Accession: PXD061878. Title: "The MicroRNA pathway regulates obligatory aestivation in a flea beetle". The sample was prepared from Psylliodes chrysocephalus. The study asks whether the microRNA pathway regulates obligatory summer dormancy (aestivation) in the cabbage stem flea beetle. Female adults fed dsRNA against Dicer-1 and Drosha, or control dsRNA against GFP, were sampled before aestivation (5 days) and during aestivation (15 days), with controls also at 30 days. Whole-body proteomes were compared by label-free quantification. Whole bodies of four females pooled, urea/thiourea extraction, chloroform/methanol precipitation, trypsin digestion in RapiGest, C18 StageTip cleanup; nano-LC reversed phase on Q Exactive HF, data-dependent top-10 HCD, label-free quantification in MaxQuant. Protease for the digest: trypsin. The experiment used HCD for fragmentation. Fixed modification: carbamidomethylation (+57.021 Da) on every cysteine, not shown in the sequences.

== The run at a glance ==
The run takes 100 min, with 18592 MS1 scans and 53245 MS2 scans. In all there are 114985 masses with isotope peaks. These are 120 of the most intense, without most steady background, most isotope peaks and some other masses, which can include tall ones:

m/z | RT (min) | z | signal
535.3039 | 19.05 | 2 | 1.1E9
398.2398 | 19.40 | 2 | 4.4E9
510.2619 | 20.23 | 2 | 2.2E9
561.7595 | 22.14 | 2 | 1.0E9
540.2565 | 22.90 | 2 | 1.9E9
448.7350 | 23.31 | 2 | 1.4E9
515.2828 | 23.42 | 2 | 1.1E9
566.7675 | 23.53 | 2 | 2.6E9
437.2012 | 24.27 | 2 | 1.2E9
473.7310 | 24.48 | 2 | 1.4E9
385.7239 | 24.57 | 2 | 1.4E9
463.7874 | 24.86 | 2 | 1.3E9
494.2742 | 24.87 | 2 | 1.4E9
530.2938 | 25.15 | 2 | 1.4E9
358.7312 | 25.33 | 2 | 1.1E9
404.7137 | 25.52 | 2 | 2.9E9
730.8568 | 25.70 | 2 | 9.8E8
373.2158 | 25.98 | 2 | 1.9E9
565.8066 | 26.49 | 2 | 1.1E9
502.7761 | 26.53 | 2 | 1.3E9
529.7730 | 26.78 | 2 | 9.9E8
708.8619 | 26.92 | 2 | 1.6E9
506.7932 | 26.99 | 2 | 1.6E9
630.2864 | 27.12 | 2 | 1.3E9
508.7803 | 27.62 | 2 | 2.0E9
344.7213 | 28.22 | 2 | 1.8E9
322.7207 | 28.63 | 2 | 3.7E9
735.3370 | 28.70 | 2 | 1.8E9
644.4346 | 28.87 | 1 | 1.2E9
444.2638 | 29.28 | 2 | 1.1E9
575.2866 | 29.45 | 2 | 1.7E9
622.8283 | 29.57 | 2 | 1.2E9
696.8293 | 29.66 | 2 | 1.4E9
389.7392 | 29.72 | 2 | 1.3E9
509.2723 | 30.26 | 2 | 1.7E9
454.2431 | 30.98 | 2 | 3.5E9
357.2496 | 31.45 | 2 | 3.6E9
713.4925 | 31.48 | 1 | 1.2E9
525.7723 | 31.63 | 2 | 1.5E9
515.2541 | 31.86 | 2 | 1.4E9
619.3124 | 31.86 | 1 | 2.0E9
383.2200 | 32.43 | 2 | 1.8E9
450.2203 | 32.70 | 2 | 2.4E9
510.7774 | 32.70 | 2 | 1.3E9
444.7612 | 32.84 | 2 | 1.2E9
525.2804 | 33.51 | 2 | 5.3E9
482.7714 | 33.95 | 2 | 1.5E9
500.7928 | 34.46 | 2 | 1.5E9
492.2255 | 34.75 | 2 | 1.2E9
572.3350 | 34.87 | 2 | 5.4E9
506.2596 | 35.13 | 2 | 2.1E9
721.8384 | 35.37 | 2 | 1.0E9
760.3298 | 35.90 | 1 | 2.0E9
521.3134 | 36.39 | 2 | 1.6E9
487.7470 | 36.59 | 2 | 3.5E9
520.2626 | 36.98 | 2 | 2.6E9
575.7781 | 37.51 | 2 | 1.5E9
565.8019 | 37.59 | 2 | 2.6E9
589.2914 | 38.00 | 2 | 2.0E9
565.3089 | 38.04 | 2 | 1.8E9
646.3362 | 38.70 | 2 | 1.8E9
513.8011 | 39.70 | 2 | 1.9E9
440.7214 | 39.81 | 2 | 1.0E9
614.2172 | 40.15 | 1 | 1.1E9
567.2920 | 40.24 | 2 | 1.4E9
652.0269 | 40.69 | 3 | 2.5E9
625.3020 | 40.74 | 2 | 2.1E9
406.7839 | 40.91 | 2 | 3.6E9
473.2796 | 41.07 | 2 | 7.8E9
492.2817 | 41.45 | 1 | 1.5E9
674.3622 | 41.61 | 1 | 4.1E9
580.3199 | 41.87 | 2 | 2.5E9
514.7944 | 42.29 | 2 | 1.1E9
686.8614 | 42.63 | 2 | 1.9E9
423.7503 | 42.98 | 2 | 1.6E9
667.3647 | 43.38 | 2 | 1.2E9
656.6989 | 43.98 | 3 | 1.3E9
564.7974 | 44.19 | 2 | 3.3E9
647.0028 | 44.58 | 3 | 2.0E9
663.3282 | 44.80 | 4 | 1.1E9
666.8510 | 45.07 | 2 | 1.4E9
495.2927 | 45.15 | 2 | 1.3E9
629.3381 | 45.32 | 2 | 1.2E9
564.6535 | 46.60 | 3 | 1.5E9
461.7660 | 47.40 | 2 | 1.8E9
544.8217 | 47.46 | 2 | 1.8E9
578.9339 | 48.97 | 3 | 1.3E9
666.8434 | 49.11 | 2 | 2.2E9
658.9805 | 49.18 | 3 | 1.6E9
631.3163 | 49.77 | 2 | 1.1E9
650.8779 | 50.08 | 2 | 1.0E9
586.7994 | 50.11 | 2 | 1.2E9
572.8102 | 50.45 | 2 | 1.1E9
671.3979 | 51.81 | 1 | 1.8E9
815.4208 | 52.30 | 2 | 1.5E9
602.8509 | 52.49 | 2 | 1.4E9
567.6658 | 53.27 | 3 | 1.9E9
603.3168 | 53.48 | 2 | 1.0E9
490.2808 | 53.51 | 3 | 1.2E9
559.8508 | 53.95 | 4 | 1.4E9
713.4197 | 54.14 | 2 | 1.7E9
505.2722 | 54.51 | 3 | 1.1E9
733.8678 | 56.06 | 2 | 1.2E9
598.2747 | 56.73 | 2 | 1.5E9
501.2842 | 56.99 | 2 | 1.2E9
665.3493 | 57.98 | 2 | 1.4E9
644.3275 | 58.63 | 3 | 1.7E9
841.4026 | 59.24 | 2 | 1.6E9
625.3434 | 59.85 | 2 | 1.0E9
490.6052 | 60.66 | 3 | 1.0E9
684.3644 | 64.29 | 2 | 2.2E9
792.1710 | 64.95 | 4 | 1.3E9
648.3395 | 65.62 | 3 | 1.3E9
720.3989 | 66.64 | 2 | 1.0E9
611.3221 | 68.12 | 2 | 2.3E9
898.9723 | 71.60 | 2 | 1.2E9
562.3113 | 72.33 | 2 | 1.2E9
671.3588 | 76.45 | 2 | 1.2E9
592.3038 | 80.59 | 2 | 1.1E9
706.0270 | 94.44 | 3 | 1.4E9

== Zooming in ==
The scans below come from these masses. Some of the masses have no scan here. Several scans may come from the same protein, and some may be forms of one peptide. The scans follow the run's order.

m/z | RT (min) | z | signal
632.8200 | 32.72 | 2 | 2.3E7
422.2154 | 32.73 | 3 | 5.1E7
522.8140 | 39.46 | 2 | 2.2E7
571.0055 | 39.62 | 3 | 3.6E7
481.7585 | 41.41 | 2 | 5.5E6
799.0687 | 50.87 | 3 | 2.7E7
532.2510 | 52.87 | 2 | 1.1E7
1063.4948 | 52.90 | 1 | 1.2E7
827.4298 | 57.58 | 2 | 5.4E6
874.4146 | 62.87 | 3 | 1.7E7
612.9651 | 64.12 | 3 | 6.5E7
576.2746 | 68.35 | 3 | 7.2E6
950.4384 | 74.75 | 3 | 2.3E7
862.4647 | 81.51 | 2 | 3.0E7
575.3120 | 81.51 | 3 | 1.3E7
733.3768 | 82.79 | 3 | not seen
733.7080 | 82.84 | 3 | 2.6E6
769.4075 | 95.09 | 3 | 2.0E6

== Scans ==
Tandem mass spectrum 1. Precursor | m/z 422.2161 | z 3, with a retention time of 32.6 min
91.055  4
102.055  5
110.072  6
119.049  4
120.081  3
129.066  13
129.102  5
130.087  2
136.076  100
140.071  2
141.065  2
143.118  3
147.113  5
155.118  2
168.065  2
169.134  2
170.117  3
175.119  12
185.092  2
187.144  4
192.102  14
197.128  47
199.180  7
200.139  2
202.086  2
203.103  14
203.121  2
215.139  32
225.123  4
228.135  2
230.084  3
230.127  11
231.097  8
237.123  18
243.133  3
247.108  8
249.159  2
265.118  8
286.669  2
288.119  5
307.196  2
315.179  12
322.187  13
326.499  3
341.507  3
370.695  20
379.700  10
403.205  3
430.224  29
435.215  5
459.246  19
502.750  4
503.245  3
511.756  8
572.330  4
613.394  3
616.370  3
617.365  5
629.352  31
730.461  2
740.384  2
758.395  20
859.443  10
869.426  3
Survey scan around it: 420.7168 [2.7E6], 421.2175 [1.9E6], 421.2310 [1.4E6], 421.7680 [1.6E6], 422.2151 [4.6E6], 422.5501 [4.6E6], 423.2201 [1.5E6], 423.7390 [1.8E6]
What each peak is: 175.119: y1, 322.187: y2, 459.246: y3, 230.127: y3^2, 572.330: y4, 286.669: y4^2, 629.352: y5, 315.179: y5^2, 758.395: y6, 379.700: y6^2, 859.443: y7, 430.224: y7^2, 511.756: y8^2, 341.507: y8^3, 243.133: b2, 740.384: y6-H2O, 370.695: y6-H2O^2, 502.750: y8-H2O^2, 503.245: y8-NH3^2, 225.123: b2-H2O, 102.055: a1, 215.139: a2, 203.103: internal TE-CO, 231.097: internal TE, 237.123: internal YT-CO, 247.108: internal YT-H2O, 265.118: internal YT, 288.119: internal TEG, 110.072: H immonium, 120.081: F immonium, 136.076: Y immonium
Best match: EIYTEGLHFR, 99%
From: Prohibitin (PSYICH_LOCUS3127, A0A9P0CH14)

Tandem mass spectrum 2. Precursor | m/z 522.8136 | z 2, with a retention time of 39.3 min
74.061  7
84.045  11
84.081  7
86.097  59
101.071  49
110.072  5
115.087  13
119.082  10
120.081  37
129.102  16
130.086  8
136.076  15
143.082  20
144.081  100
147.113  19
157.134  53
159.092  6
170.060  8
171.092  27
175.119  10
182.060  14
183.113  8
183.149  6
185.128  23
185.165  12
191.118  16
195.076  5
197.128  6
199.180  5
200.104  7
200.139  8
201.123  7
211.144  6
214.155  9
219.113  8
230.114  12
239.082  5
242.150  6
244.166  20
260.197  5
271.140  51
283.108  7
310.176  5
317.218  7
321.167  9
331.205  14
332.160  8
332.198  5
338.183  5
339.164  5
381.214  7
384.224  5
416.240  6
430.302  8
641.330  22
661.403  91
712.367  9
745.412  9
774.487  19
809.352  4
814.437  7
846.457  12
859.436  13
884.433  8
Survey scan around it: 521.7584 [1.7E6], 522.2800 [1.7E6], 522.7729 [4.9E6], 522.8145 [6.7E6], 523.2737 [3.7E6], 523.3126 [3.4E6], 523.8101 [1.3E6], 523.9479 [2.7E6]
What each peak is: 175.119: y1, 338.183: y2, 661.403: y5, 331.205: y5^2, 774.487: y6, 143.082: b2, 271.140: b3, 384.224: b4, 115.087: a2, 84.045: Q-NH3 immonium, 86.097: L/I immonium, 101.071: Q immonium, 136.076: Y immonium
Best match: AAQLPIIYR, 95%
From: Prohibitin (PSYICH_LOCUS3127, A0A9P0CH14)

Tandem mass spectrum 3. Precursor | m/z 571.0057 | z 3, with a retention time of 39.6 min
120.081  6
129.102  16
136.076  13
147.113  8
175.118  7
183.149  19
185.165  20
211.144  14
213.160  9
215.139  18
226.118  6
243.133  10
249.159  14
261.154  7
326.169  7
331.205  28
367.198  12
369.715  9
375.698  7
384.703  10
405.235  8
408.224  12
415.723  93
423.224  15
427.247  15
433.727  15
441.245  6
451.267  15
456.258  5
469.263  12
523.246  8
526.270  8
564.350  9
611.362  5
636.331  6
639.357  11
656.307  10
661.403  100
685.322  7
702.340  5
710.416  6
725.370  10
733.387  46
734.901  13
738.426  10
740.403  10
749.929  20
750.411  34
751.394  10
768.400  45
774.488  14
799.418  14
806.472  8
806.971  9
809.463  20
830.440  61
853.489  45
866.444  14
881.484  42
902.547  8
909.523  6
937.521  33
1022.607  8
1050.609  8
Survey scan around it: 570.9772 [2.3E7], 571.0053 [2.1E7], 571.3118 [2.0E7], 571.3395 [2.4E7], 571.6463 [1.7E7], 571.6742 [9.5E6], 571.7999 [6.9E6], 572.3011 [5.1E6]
Against scan 2, the neutral mass is about 666.38 Da heavier. Shared peaks include that scan's y1, y5, y5^2 and y6. Shifted by that mass: that scan's b2 to 809.463 (b8 here), b3 to 937.521 (b9 here), b4 to 1050.609 (b10 here).
What each peak is: 175.118: y1, 451.267: y3, 564.350: y4, 661.403: y5, 331.205: y5^2, 774.488: y6, 902.547: y7, 749.929: y13^2, 806.472: y14^2, 213.160: b2, 738.426: b7, 369.715: b7^2, 809.463: b8, 405.235: b8^2, 937.521: b9, 469.263: b9^2, 1050.609: b10, 185.165: a2, 909.523: a9, 1022.607: a10, 136.076: Y immonium, 806.971: y14^2 13C
Best match: VLSRPNAAQLPIIYR, 99%
From: Prohibitin (PSYICH_LOCUS3127, A0A9P0CH14)
Probably co-isolated: IEGRPGASLPPLDFNK/3 at m/z 570.98, with 147.113: y1, 243.133: b2, 261.154: y2, 408.224: y3, 456.258: b4, 636.331: y5, 733.387: y6, 768.400: b8, 830.440: y7, 881.484: b9

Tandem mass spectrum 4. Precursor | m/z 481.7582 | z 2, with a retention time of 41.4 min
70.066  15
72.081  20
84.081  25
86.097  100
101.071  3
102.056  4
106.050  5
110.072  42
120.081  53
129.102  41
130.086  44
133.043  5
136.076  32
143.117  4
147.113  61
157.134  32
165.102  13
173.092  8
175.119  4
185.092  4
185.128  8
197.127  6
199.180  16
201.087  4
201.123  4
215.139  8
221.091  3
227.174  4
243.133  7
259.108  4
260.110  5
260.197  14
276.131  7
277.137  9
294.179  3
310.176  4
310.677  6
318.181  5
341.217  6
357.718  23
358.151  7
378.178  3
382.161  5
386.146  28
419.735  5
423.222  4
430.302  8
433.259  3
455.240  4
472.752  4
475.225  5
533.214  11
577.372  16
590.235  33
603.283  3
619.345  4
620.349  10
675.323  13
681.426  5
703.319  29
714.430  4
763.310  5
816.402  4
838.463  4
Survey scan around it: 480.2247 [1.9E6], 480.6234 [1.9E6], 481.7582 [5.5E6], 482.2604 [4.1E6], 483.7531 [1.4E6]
What each peak is: nothing assigned
Best match: no reliable match

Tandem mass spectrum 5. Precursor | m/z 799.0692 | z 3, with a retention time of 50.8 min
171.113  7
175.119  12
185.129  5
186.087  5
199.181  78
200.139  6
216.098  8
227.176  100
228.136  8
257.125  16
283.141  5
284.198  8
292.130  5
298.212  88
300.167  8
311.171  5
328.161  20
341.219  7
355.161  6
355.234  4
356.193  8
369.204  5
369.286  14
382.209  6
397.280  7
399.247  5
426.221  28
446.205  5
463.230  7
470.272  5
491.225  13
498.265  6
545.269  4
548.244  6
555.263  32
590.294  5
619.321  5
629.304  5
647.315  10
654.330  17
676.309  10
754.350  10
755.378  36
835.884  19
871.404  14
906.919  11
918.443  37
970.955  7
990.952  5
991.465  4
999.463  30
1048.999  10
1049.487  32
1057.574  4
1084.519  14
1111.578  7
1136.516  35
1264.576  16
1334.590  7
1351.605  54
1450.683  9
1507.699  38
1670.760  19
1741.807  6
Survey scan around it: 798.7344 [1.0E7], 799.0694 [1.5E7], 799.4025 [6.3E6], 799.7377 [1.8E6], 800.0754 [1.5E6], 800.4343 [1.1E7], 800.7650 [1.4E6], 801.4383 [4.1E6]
What each peak is: 175.119: y1, 369.204: y3, 426.221: y4, 555.263: y5, 654.330: y6, 755.378: y7, 918.443: y8, 1049.487: y9, 1136.516: y10, 1264.576: y11, 1351.605: y12, 676.309: y12^2, 1450.683: y13, 1507.699: y14, 754.350: y14^2, 1670.760: y15, 835.884: y15^2, 1741.807: y16, 871.404: y16^2, 906.919: y17^2, 970.955: y19^2, 999.463: y20^2, 1048.999: y21^2, 1084.519: y22^2, 227.176: b2, 298.212: b3, 397.280: b4, 1334.590: y12-NH3, 990.952: y20-NH3^2, 199.181: a2, 369.286: a4, 171.113: internal AV, 185.129: internal LA, 186.087: internal GGA, 216.098: internal SQ, 228.136: internal AVG, 257.125: internal GGAA, 284.198: internal LAV, 292.130: internal AYG, 341.219: internal LAVG
Best match: LLAVGGAAAYGVSQSMYTVEGGHR via the M+1 peak, 99%
From: Prohibitin (PSYICH_LOCUS3127, A0A9P0CH14)

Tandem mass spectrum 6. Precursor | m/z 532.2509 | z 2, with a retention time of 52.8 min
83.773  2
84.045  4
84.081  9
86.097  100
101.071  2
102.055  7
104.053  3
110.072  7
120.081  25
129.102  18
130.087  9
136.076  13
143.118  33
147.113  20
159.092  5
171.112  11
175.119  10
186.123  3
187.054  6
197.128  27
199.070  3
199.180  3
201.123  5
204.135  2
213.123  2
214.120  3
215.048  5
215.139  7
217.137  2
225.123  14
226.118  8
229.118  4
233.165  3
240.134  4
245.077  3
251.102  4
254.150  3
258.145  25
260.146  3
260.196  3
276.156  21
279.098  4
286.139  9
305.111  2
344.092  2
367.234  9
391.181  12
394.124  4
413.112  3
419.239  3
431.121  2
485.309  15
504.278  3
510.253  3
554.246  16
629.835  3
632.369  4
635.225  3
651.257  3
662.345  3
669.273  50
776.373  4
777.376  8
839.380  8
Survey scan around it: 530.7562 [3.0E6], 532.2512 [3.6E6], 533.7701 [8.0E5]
What each peak is: 147.113: y1, 276.156: y2, 391.181: y3, 554.246: y4, 669.273: y5, 839.380: y7, 225.123: b2, 510.253: b5, 129.102: y1-H2O, 130.087: y1-NH3, 258.145: y2-H2O, 651.257: y5-H2O, 84.045: a1, 197.128: a2, 254.150: a3, 143.118: internal LG-CO, 171.112: internal LG, 201.123: internal LD-CO, 229.118: internal LD, 245.077: internal DE, 251.102: internal DY-CO, 279.098: internal DY, 286.139: internal GLD, 394.124: internal DYD, 84.081: K-NH3 immonium, 86.097: L/I immonium, 101.071: Q immonium, 102.055: E immonium, 136.076: Y immonium
Best match: [-17.0265]-QLGLDYDEK, 99%
From: Prohibitin (PSYICH_LOCUS3127, A0A9P0CH14)

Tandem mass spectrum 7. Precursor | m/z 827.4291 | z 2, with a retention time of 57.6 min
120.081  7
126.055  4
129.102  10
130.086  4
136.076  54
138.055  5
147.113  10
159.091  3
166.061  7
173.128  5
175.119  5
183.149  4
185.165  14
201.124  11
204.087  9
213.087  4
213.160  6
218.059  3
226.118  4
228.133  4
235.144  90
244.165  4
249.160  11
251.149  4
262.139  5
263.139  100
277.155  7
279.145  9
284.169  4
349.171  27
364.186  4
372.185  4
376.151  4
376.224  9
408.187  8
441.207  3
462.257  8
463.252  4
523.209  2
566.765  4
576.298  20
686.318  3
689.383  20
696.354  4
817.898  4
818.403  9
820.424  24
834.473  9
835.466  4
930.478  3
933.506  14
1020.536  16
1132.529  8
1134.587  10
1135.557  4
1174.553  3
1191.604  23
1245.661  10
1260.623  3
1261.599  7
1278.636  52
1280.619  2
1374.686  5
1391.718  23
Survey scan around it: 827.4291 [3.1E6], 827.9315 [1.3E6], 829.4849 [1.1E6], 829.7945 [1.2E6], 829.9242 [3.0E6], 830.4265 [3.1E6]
What each peak is: 147.113: y1, 262.139: y2, 349.171: y3, 462.257: y4, 576.298: y5, 689.383: y6, 820.424: y7, 933.506: y8, 1020.536: y9, 1134.587: y10, 1191.604: y11, 1278.636: y12, 1391.718: y13, 263.139: b2, 376.224: b3, 463.252: b4, 129.102: y1-H2O, 130.086: y1-NH3, 1260.623: y12-H2O, 1261.599: y12-NH3, 235.144: a2, 173.128: internal LS-CO, 201.124: internal LS, 228.133: internal LN, 249.160: internal YL-CO, 277.155: internal YL, 364.186: internal YLS, 372.185: internal LSGN, 136.076: Y immonium
Best match: VYLSGNSLMLNISDK, 99%
From: Prohibitin (PSYICH_LOCUS3127, A0A9P0CH14)

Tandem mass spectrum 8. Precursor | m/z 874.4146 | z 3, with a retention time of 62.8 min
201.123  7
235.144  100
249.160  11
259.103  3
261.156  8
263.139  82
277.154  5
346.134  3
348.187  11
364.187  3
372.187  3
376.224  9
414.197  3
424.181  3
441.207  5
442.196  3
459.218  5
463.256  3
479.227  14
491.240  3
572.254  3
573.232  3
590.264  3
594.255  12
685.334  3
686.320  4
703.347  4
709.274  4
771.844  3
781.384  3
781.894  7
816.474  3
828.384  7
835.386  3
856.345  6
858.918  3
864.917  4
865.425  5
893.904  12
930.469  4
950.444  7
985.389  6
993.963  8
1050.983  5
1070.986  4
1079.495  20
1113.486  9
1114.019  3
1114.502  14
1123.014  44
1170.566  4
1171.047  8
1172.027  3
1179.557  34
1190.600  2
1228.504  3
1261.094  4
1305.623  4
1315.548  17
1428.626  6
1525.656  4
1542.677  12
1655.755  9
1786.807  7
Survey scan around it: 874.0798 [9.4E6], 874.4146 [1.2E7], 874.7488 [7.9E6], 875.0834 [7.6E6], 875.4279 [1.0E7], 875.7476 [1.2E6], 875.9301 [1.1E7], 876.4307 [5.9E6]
What each peak is: 261.156: y2, 348.187: y3, 479.227: y4, 594.255: y5, 709.274: y6, 856.345: y7, 985.389: y8, 1113.486: y9, 1228.504: y10, 1315.548: y11, 1428.626: y12, 1542.677: y13, 771.844: y13^2, 1655.755: y14, 828.384: y14^2, 1786.807: y15, 893.904: y15^2, 950.444: y16^2, 993.963: y17^2, 1050.983: y18^2, 1079.495: y19^2, 1123.014: y20^2, 1179.557: y21^2, 1261.094: y22^2, 263.139: b2, 376.224: b3, 463.256: b4, 346.134: y6-H2O^2, 1525.656: y13-NH3, 1070.986: y19-NH3^2, 1114.019: y20-H2O^2, 1114.502: y20-NH3^2, 1171.047: y21-NH3^2, 703.347: b7-H2O, 1172.027: b21-NH3^2, 235.144: a2, 201.123: internal LS, 249.160: internal YL-CO, 259.103: internal SGN, 277.154: internal YL, 364.187: internal YLS, 372.187: internal LSGN
Best match: VYLSGNSLMLNISDKEFDDMSNK via the M+1 peak, 99%
From: Prohibitin (PSYICH_LOCUS3127, A0A9P0CH14)

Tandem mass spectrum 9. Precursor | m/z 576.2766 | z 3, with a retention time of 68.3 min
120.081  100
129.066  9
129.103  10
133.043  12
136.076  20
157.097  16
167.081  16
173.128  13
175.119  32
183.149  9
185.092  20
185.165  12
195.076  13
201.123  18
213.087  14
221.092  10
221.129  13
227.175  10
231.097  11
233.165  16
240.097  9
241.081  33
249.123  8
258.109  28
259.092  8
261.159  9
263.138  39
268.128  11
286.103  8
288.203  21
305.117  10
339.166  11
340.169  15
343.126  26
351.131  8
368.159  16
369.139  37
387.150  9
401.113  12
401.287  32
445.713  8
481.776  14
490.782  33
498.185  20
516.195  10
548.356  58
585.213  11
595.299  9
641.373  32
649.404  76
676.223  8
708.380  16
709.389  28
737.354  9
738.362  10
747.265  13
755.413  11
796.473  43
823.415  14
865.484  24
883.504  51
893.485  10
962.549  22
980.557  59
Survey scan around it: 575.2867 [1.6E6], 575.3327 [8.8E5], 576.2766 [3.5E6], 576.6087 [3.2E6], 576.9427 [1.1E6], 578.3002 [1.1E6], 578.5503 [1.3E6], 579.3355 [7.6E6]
What each peak is: nothing assigned
Best match: no reliable match

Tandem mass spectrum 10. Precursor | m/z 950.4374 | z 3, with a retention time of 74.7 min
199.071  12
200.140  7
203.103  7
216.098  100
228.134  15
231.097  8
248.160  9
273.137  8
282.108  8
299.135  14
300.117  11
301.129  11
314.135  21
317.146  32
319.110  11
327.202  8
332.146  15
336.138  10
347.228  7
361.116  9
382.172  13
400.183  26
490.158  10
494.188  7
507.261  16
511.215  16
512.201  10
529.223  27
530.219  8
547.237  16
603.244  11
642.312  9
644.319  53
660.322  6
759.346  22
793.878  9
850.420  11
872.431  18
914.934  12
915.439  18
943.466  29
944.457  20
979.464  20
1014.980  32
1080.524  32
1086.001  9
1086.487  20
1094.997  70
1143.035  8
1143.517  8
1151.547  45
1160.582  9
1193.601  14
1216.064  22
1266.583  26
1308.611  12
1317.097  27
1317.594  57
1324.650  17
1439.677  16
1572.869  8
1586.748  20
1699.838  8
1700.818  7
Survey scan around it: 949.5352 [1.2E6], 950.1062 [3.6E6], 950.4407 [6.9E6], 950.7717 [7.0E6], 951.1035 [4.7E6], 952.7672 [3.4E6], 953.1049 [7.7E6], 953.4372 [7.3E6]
What each peak is: 248.160: y2, 347.228: y3, 507.261: y4, 644.319: y5, 759.346: y6, 872.431: y7, 943.466: y8, 1080.524: y9, 1193.601: y10, 1324.650: y11, 1439.677: y12, 1586.748: y13, 793.878: y13^2, 1699.838: y14, 850.420: y14^2, 914.934: y15^2, 979.464: y16^2, 1014.980: y17^2, 1094.997: y18^2, 1151.547: y19^2, 1216.064: y20^2, 1266.583: y21^2, 1317.097: y22^2, 216.098: b2, 317.146: b3, 547.237: b5, 660.322: b6, 1086.001: y18-H2O^2, 1086.487: y18-NH3^2, 1143.035: y19-NH3^2, 199.071: b2-NH3, 299.135: b3-H2O, 300.117: b3-NH3, 400.183: b4-H2O, 529.223: b5-H2O, 642.312: b6-H2O, 203.103: internal TT, 231.097: internal TE, 314.135: internal TTE-H2O, 332.146: internal TTE, 361.116: internal CAE, 490.158: internal CAEE, 915.439: y15^2 13C, 1317.594: y22^2 13C
Best match: SQTTEICAEELFDMLHAIDHCVTK via the M+1 peak, 99%
From: Cytochrome b-c1 complex subunit 6 (PSYICH_LOCUS8453, A0A9P0D0S8)

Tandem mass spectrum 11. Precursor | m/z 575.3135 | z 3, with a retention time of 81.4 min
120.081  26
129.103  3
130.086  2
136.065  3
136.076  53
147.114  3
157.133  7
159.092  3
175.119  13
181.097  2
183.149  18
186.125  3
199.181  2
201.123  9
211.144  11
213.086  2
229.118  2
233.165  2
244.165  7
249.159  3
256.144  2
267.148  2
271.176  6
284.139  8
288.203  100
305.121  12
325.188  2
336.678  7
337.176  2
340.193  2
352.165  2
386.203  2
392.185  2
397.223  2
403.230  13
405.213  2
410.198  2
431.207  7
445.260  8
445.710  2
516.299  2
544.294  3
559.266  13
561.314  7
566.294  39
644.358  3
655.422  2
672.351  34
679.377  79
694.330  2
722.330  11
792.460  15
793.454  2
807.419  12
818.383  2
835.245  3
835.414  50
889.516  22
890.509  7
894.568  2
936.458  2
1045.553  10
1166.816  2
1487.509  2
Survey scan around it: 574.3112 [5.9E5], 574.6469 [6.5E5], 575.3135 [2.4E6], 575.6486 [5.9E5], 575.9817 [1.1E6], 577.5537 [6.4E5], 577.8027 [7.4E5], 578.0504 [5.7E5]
What each peak is: 175.119: y1, 288.203: y2, 403.230: y3, 566.294: y4, 679.377: y5, 340.193: y5^2, 792.460: y6, 889.516: y7, 445.260: y7^2, 211.144: b2, 397.223: b3, 544.294: b4, 672.351: b5, 835.414: b6, 1045.553: b8, 271.176: y2-NH3, 386.203: y3-NH3, 818.383: b6-NH3, 183.149: a2, 516.299: a4, 644.358: a5, 807.419: a6, 201.123: internal DI-CO, 229.118: internal DI, 256.144: internal PW-CO, 284.139: internal PW, 392.185: internal IYD, 431.207: internal PWF, 559.266: internal PWFQ, 722.330: internal PWFQY, 120.081: F immonium, 136.076: Y immonium, 159.092: W immonium
Best match: LPWFQYPIIYDIR, 99%
From: Prohibitin (PSYICH_LOCUS3127, A0A9P0CH14)

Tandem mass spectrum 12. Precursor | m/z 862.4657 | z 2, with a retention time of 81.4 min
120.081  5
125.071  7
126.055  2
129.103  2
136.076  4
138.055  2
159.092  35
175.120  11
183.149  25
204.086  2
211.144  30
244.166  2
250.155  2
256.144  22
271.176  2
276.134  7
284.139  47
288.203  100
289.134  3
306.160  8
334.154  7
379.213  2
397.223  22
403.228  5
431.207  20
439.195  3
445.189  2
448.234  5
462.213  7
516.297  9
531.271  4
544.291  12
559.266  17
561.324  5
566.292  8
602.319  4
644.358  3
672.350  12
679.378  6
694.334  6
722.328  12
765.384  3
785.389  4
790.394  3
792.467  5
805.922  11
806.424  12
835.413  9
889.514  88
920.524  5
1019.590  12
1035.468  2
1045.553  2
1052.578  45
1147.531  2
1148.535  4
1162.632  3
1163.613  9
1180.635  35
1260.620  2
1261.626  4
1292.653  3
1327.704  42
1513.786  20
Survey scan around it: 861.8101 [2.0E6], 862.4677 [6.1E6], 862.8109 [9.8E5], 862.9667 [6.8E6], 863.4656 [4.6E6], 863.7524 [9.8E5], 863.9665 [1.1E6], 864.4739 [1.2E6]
The same neutral mass as scan 11, at another charge and at about the same time. Recurring here: scan 11's b8, y1, y2, y3, y4, y5, y6 and y7.
What each peak is: 175.120: y1, 288.203: y2, 403.228: y3, 566.292: y4, 679.378: y5, 792.467: y6, 889.514: y7, 1052.578: y8, 1180.635: y9, 1327.704: y10, 1513.786: y11, 805.922: y12^2, 211.144: b2, 397.223: b3, 544.291: b4, 672.350: b5, 835.413: b6, 1045.553: b8, 271.176: y2-NH3, 1162.632: y9-H2O, 1163.613: y9-NH3, 379.213: b3-H2O, 183.149: a2, 516.297: a4, 644.358: a5, 256.144: internal PW-CO, 276.134: internal FQ, 284.139: internal PW, 306.160: internal WF-CO, 334.154: internal WF, 431.207: internal PWF, 439.195: internal FQY, 462.213: internal WFQ, 559.266: internal PWFQ, 602.319: internal PIIYD, 722.328: internal PWFQY, 120.081: F immonium, 136.076: Y immonium, 159.092: W immonium, 806.424: y12^2 13C
Best match: LPWFQYPIIYDIR, 99%
From: Prohibitin (PSYICH_LOCUS3127, A0A9P0CH14)

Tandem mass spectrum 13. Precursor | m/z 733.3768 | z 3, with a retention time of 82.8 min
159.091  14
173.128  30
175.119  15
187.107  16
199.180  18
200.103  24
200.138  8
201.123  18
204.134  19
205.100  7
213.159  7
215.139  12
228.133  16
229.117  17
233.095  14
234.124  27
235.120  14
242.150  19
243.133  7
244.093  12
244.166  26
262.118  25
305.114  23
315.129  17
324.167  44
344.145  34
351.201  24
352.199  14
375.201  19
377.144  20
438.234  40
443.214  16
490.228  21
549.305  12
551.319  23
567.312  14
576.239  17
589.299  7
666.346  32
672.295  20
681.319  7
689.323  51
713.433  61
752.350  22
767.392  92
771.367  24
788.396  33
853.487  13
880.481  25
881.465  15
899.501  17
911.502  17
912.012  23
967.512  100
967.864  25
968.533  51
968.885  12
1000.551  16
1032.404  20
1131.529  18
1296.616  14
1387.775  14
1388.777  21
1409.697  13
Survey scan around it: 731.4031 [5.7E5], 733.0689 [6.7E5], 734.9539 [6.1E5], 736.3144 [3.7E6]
What each peak is: 204.134: y2, 351.201: y3, 438.234: y4, 551.319: y5, 666.346: y6, 767.392: y7, 880.481: y8, 967.512: y9, 1296.616: y12, 1409.697: y13, 200.103: b2, 315.129: b3, 576.239: b5, 689.323: b6, 788.396: b7, 1131.529: b10, 187.107: y2-NH3, 672.295: b6-NH3, 771.367: b7-NH3, 173.128: internal SI-CO, 200.138: internal NI-CO, 201.123: internal SI, 213.159: internal IV, 215.139: internal IT, 228.133: internal NI, 229.117: internal LD, 234.124: internal FN-CO, 244.093: internal QD, 262.118: internal FN, 344.145: internal LDD, 375.201: internal FNI, 377.144: internal DFN, 443.214: internal VLDD, 490.228: internal DFNI
Best match: AQDFNIVLDDVSITDLSFGK via the M+1 peak, 99%
From: Prohibitin (PSYICH_LOCUS3127, A0A9P0CH14)

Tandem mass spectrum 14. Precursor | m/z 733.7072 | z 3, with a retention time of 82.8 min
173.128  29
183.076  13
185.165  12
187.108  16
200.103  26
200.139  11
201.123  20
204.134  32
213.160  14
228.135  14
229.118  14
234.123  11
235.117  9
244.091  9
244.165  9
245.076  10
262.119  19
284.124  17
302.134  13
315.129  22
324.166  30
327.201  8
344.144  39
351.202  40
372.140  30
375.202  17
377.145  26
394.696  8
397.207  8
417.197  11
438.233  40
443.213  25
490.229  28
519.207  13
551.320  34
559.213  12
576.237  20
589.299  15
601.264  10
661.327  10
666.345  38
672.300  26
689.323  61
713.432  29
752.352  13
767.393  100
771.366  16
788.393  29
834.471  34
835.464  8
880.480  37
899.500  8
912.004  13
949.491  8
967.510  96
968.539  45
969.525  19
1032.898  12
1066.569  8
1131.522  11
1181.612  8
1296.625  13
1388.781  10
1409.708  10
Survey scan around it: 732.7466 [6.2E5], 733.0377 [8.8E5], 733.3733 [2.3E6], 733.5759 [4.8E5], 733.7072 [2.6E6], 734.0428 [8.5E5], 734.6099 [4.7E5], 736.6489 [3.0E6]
What each peak is: 204.134: y2, 351.202: y3, 438.233: y4, 551.320: y5, 666.345: y6, 767.393: y7, 880.480: y8, 967.510: y9, 1066.569: y10, 1181.612: y11, 1296.625: y12, 1409.708: y13, 200.103: b2, 315.129: b3, 576.237: b5, 689.323: b6, 788.393: b7, 1131.522: b10, 187.108: y2-NH3, 949.491: y9-H2O, 183.076: b2-NH3, 559.213: b5-NH3, 672.300: b6-NH3, 771.366: b7-NH3, 661.327: a6, 173.128: internal SI-CO, 185.165: internal IV-CO, 200.139: internal NI-CO, 201.123: internal SI, 213.160: internal IV, 228.135: internal NI, 229.118: internal LD, 234.123: internal FN-CO, 244.091: internal QD, 262.119: internal FN, 284.124: internal DVS-H2O, 302.134: internal DVS, 327.201: internal NIV, 344.144: internal LDD, 375.202: internal FNI, 377.145: internal DFN, 417.197: internal SITD, 443.213: internal VLDD, 490.229: internal DFNI
Best match: AQDFNIVLDDVSITDLSFGK via the M+2 peak, 99%
From: Prohibitin (PSYICH_LOCUS3127, A0A9P0CH14)

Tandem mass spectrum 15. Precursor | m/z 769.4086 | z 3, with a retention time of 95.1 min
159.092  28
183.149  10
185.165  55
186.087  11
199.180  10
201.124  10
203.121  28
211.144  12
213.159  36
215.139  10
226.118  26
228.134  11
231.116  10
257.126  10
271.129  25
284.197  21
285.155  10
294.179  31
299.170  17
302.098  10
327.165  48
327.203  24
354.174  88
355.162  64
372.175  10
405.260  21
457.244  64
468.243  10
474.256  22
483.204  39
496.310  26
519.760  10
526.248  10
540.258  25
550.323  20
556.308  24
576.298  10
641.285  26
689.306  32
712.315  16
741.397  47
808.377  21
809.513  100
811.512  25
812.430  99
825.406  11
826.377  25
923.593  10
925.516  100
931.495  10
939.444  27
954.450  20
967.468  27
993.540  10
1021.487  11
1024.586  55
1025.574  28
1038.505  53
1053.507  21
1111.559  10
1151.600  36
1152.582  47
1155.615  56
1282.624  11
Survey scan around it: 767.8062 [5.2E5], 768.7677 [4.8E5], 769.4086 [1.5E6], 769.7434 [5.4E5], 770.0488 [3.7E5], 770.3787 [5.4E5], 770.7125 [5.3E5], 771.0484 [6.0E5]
What each peak is: 294.179: y2, 457.244: y3, 556.308: y4, 741.397: y6, 812.430: y7, 925.516: y8, 1024.586: y9, 1155.615: y10, 213.159: b2, 327.203: b3, 967.468: b9, 1038.505: b10, 1151.600: b11, 1282.624: b12, 1021.487: b10-NH3, 185.165: a2, 257.126: internal ANA, 284.197: internal VIA, 285.155: internal NAV, 299.170: internal IAN, 526.248: internal PADLE
Best match: LVNPADLEDAIMVIANAVYFK, 99%
From: Serpin domain-containing protein (PSYICH_LOCUS13308, A0A9P0GKX8)

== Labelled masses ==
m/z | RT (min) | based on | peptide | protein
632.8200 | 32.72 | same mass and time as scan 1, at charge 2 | EIYTEGLHFR | Prohibitin (A0A9P0CH14)
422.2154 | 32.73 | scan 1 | EIYTEGLHFR | Prohibitin (A0A9P0CH14)
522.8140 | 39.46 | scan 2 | AAQLPIIYR | Prohibitin (A0A9P0CH14)
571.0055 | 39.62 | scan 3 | VLSRPNAAQLPIIYR | Prohibitin (A0A9P0CH14)
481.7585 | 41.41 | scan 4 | not assigned | -
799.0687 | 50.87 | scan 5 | LLAVGGAAAYGVSQSMYTVEGGHR via the M+1 peak | Prohibitin (A0A9P0CH14)
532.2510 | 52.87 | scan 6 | [-17.0265]-QLGLDYDEK | Prohibitin (A0A9P0CH14)
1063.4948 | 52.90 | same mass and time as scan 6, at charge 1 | [-17.0265]-QLGLDYDEK | Prohibitin (A0A9P0CH14)
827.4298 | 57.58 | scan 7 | VYLSGNSLMLNISDK | Prohibitin (A0A9P0CH14)
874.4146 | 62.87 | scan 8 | VYLSGNSLMLNISDKEFDDMSNK via the M+1 peak | Prohibitin (A0A9P0CH14)
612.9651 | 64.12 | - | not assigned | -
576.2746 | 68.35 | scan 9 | not assigned | -
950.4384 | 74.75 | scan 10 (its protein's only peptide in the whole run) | SQTTEICAEELFDMLHAIDHCVTK via the M+1 peak | Cytochrome b-c1 complex subunit 6 (A0A9P0D0S8) (rests on one peptide)
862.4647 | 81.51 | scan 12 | LPWFQYPIIYDIR | Prohibitin (A0A9P0CH14)
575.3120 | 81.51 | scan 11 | LPWFQYPIIYDIR | Prohibitin (A0A9P0CH14)
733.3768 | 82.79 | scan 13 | AQDFNIVLDDVSITDLSFGK via the M+1 peak | Prohibitin (A0A9P0CH14)
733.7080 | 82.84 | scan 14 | AQDFNIVLDDVSITDLSFGK via the M+2 peak | Prohibitin (A0A9P0CH14)
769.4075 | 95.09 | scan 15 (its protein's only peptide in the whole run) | LVNPADLEDAIMVIANAVYFK | Serpin domain-containing protein (A0A9P0GKX8) (rests on one peptide)

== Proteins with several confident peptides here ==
- Scans 1, 2, 3, 5, 6, 7, 8, 11, 12, 13 and 14: 9 peptides of Prohibitin (PSYICH_LOCUS3127, A0A9P0CH14). These scans cover residues 28-51, 64-86, 110-133, 174-193 and 273-295 of its 332 residues.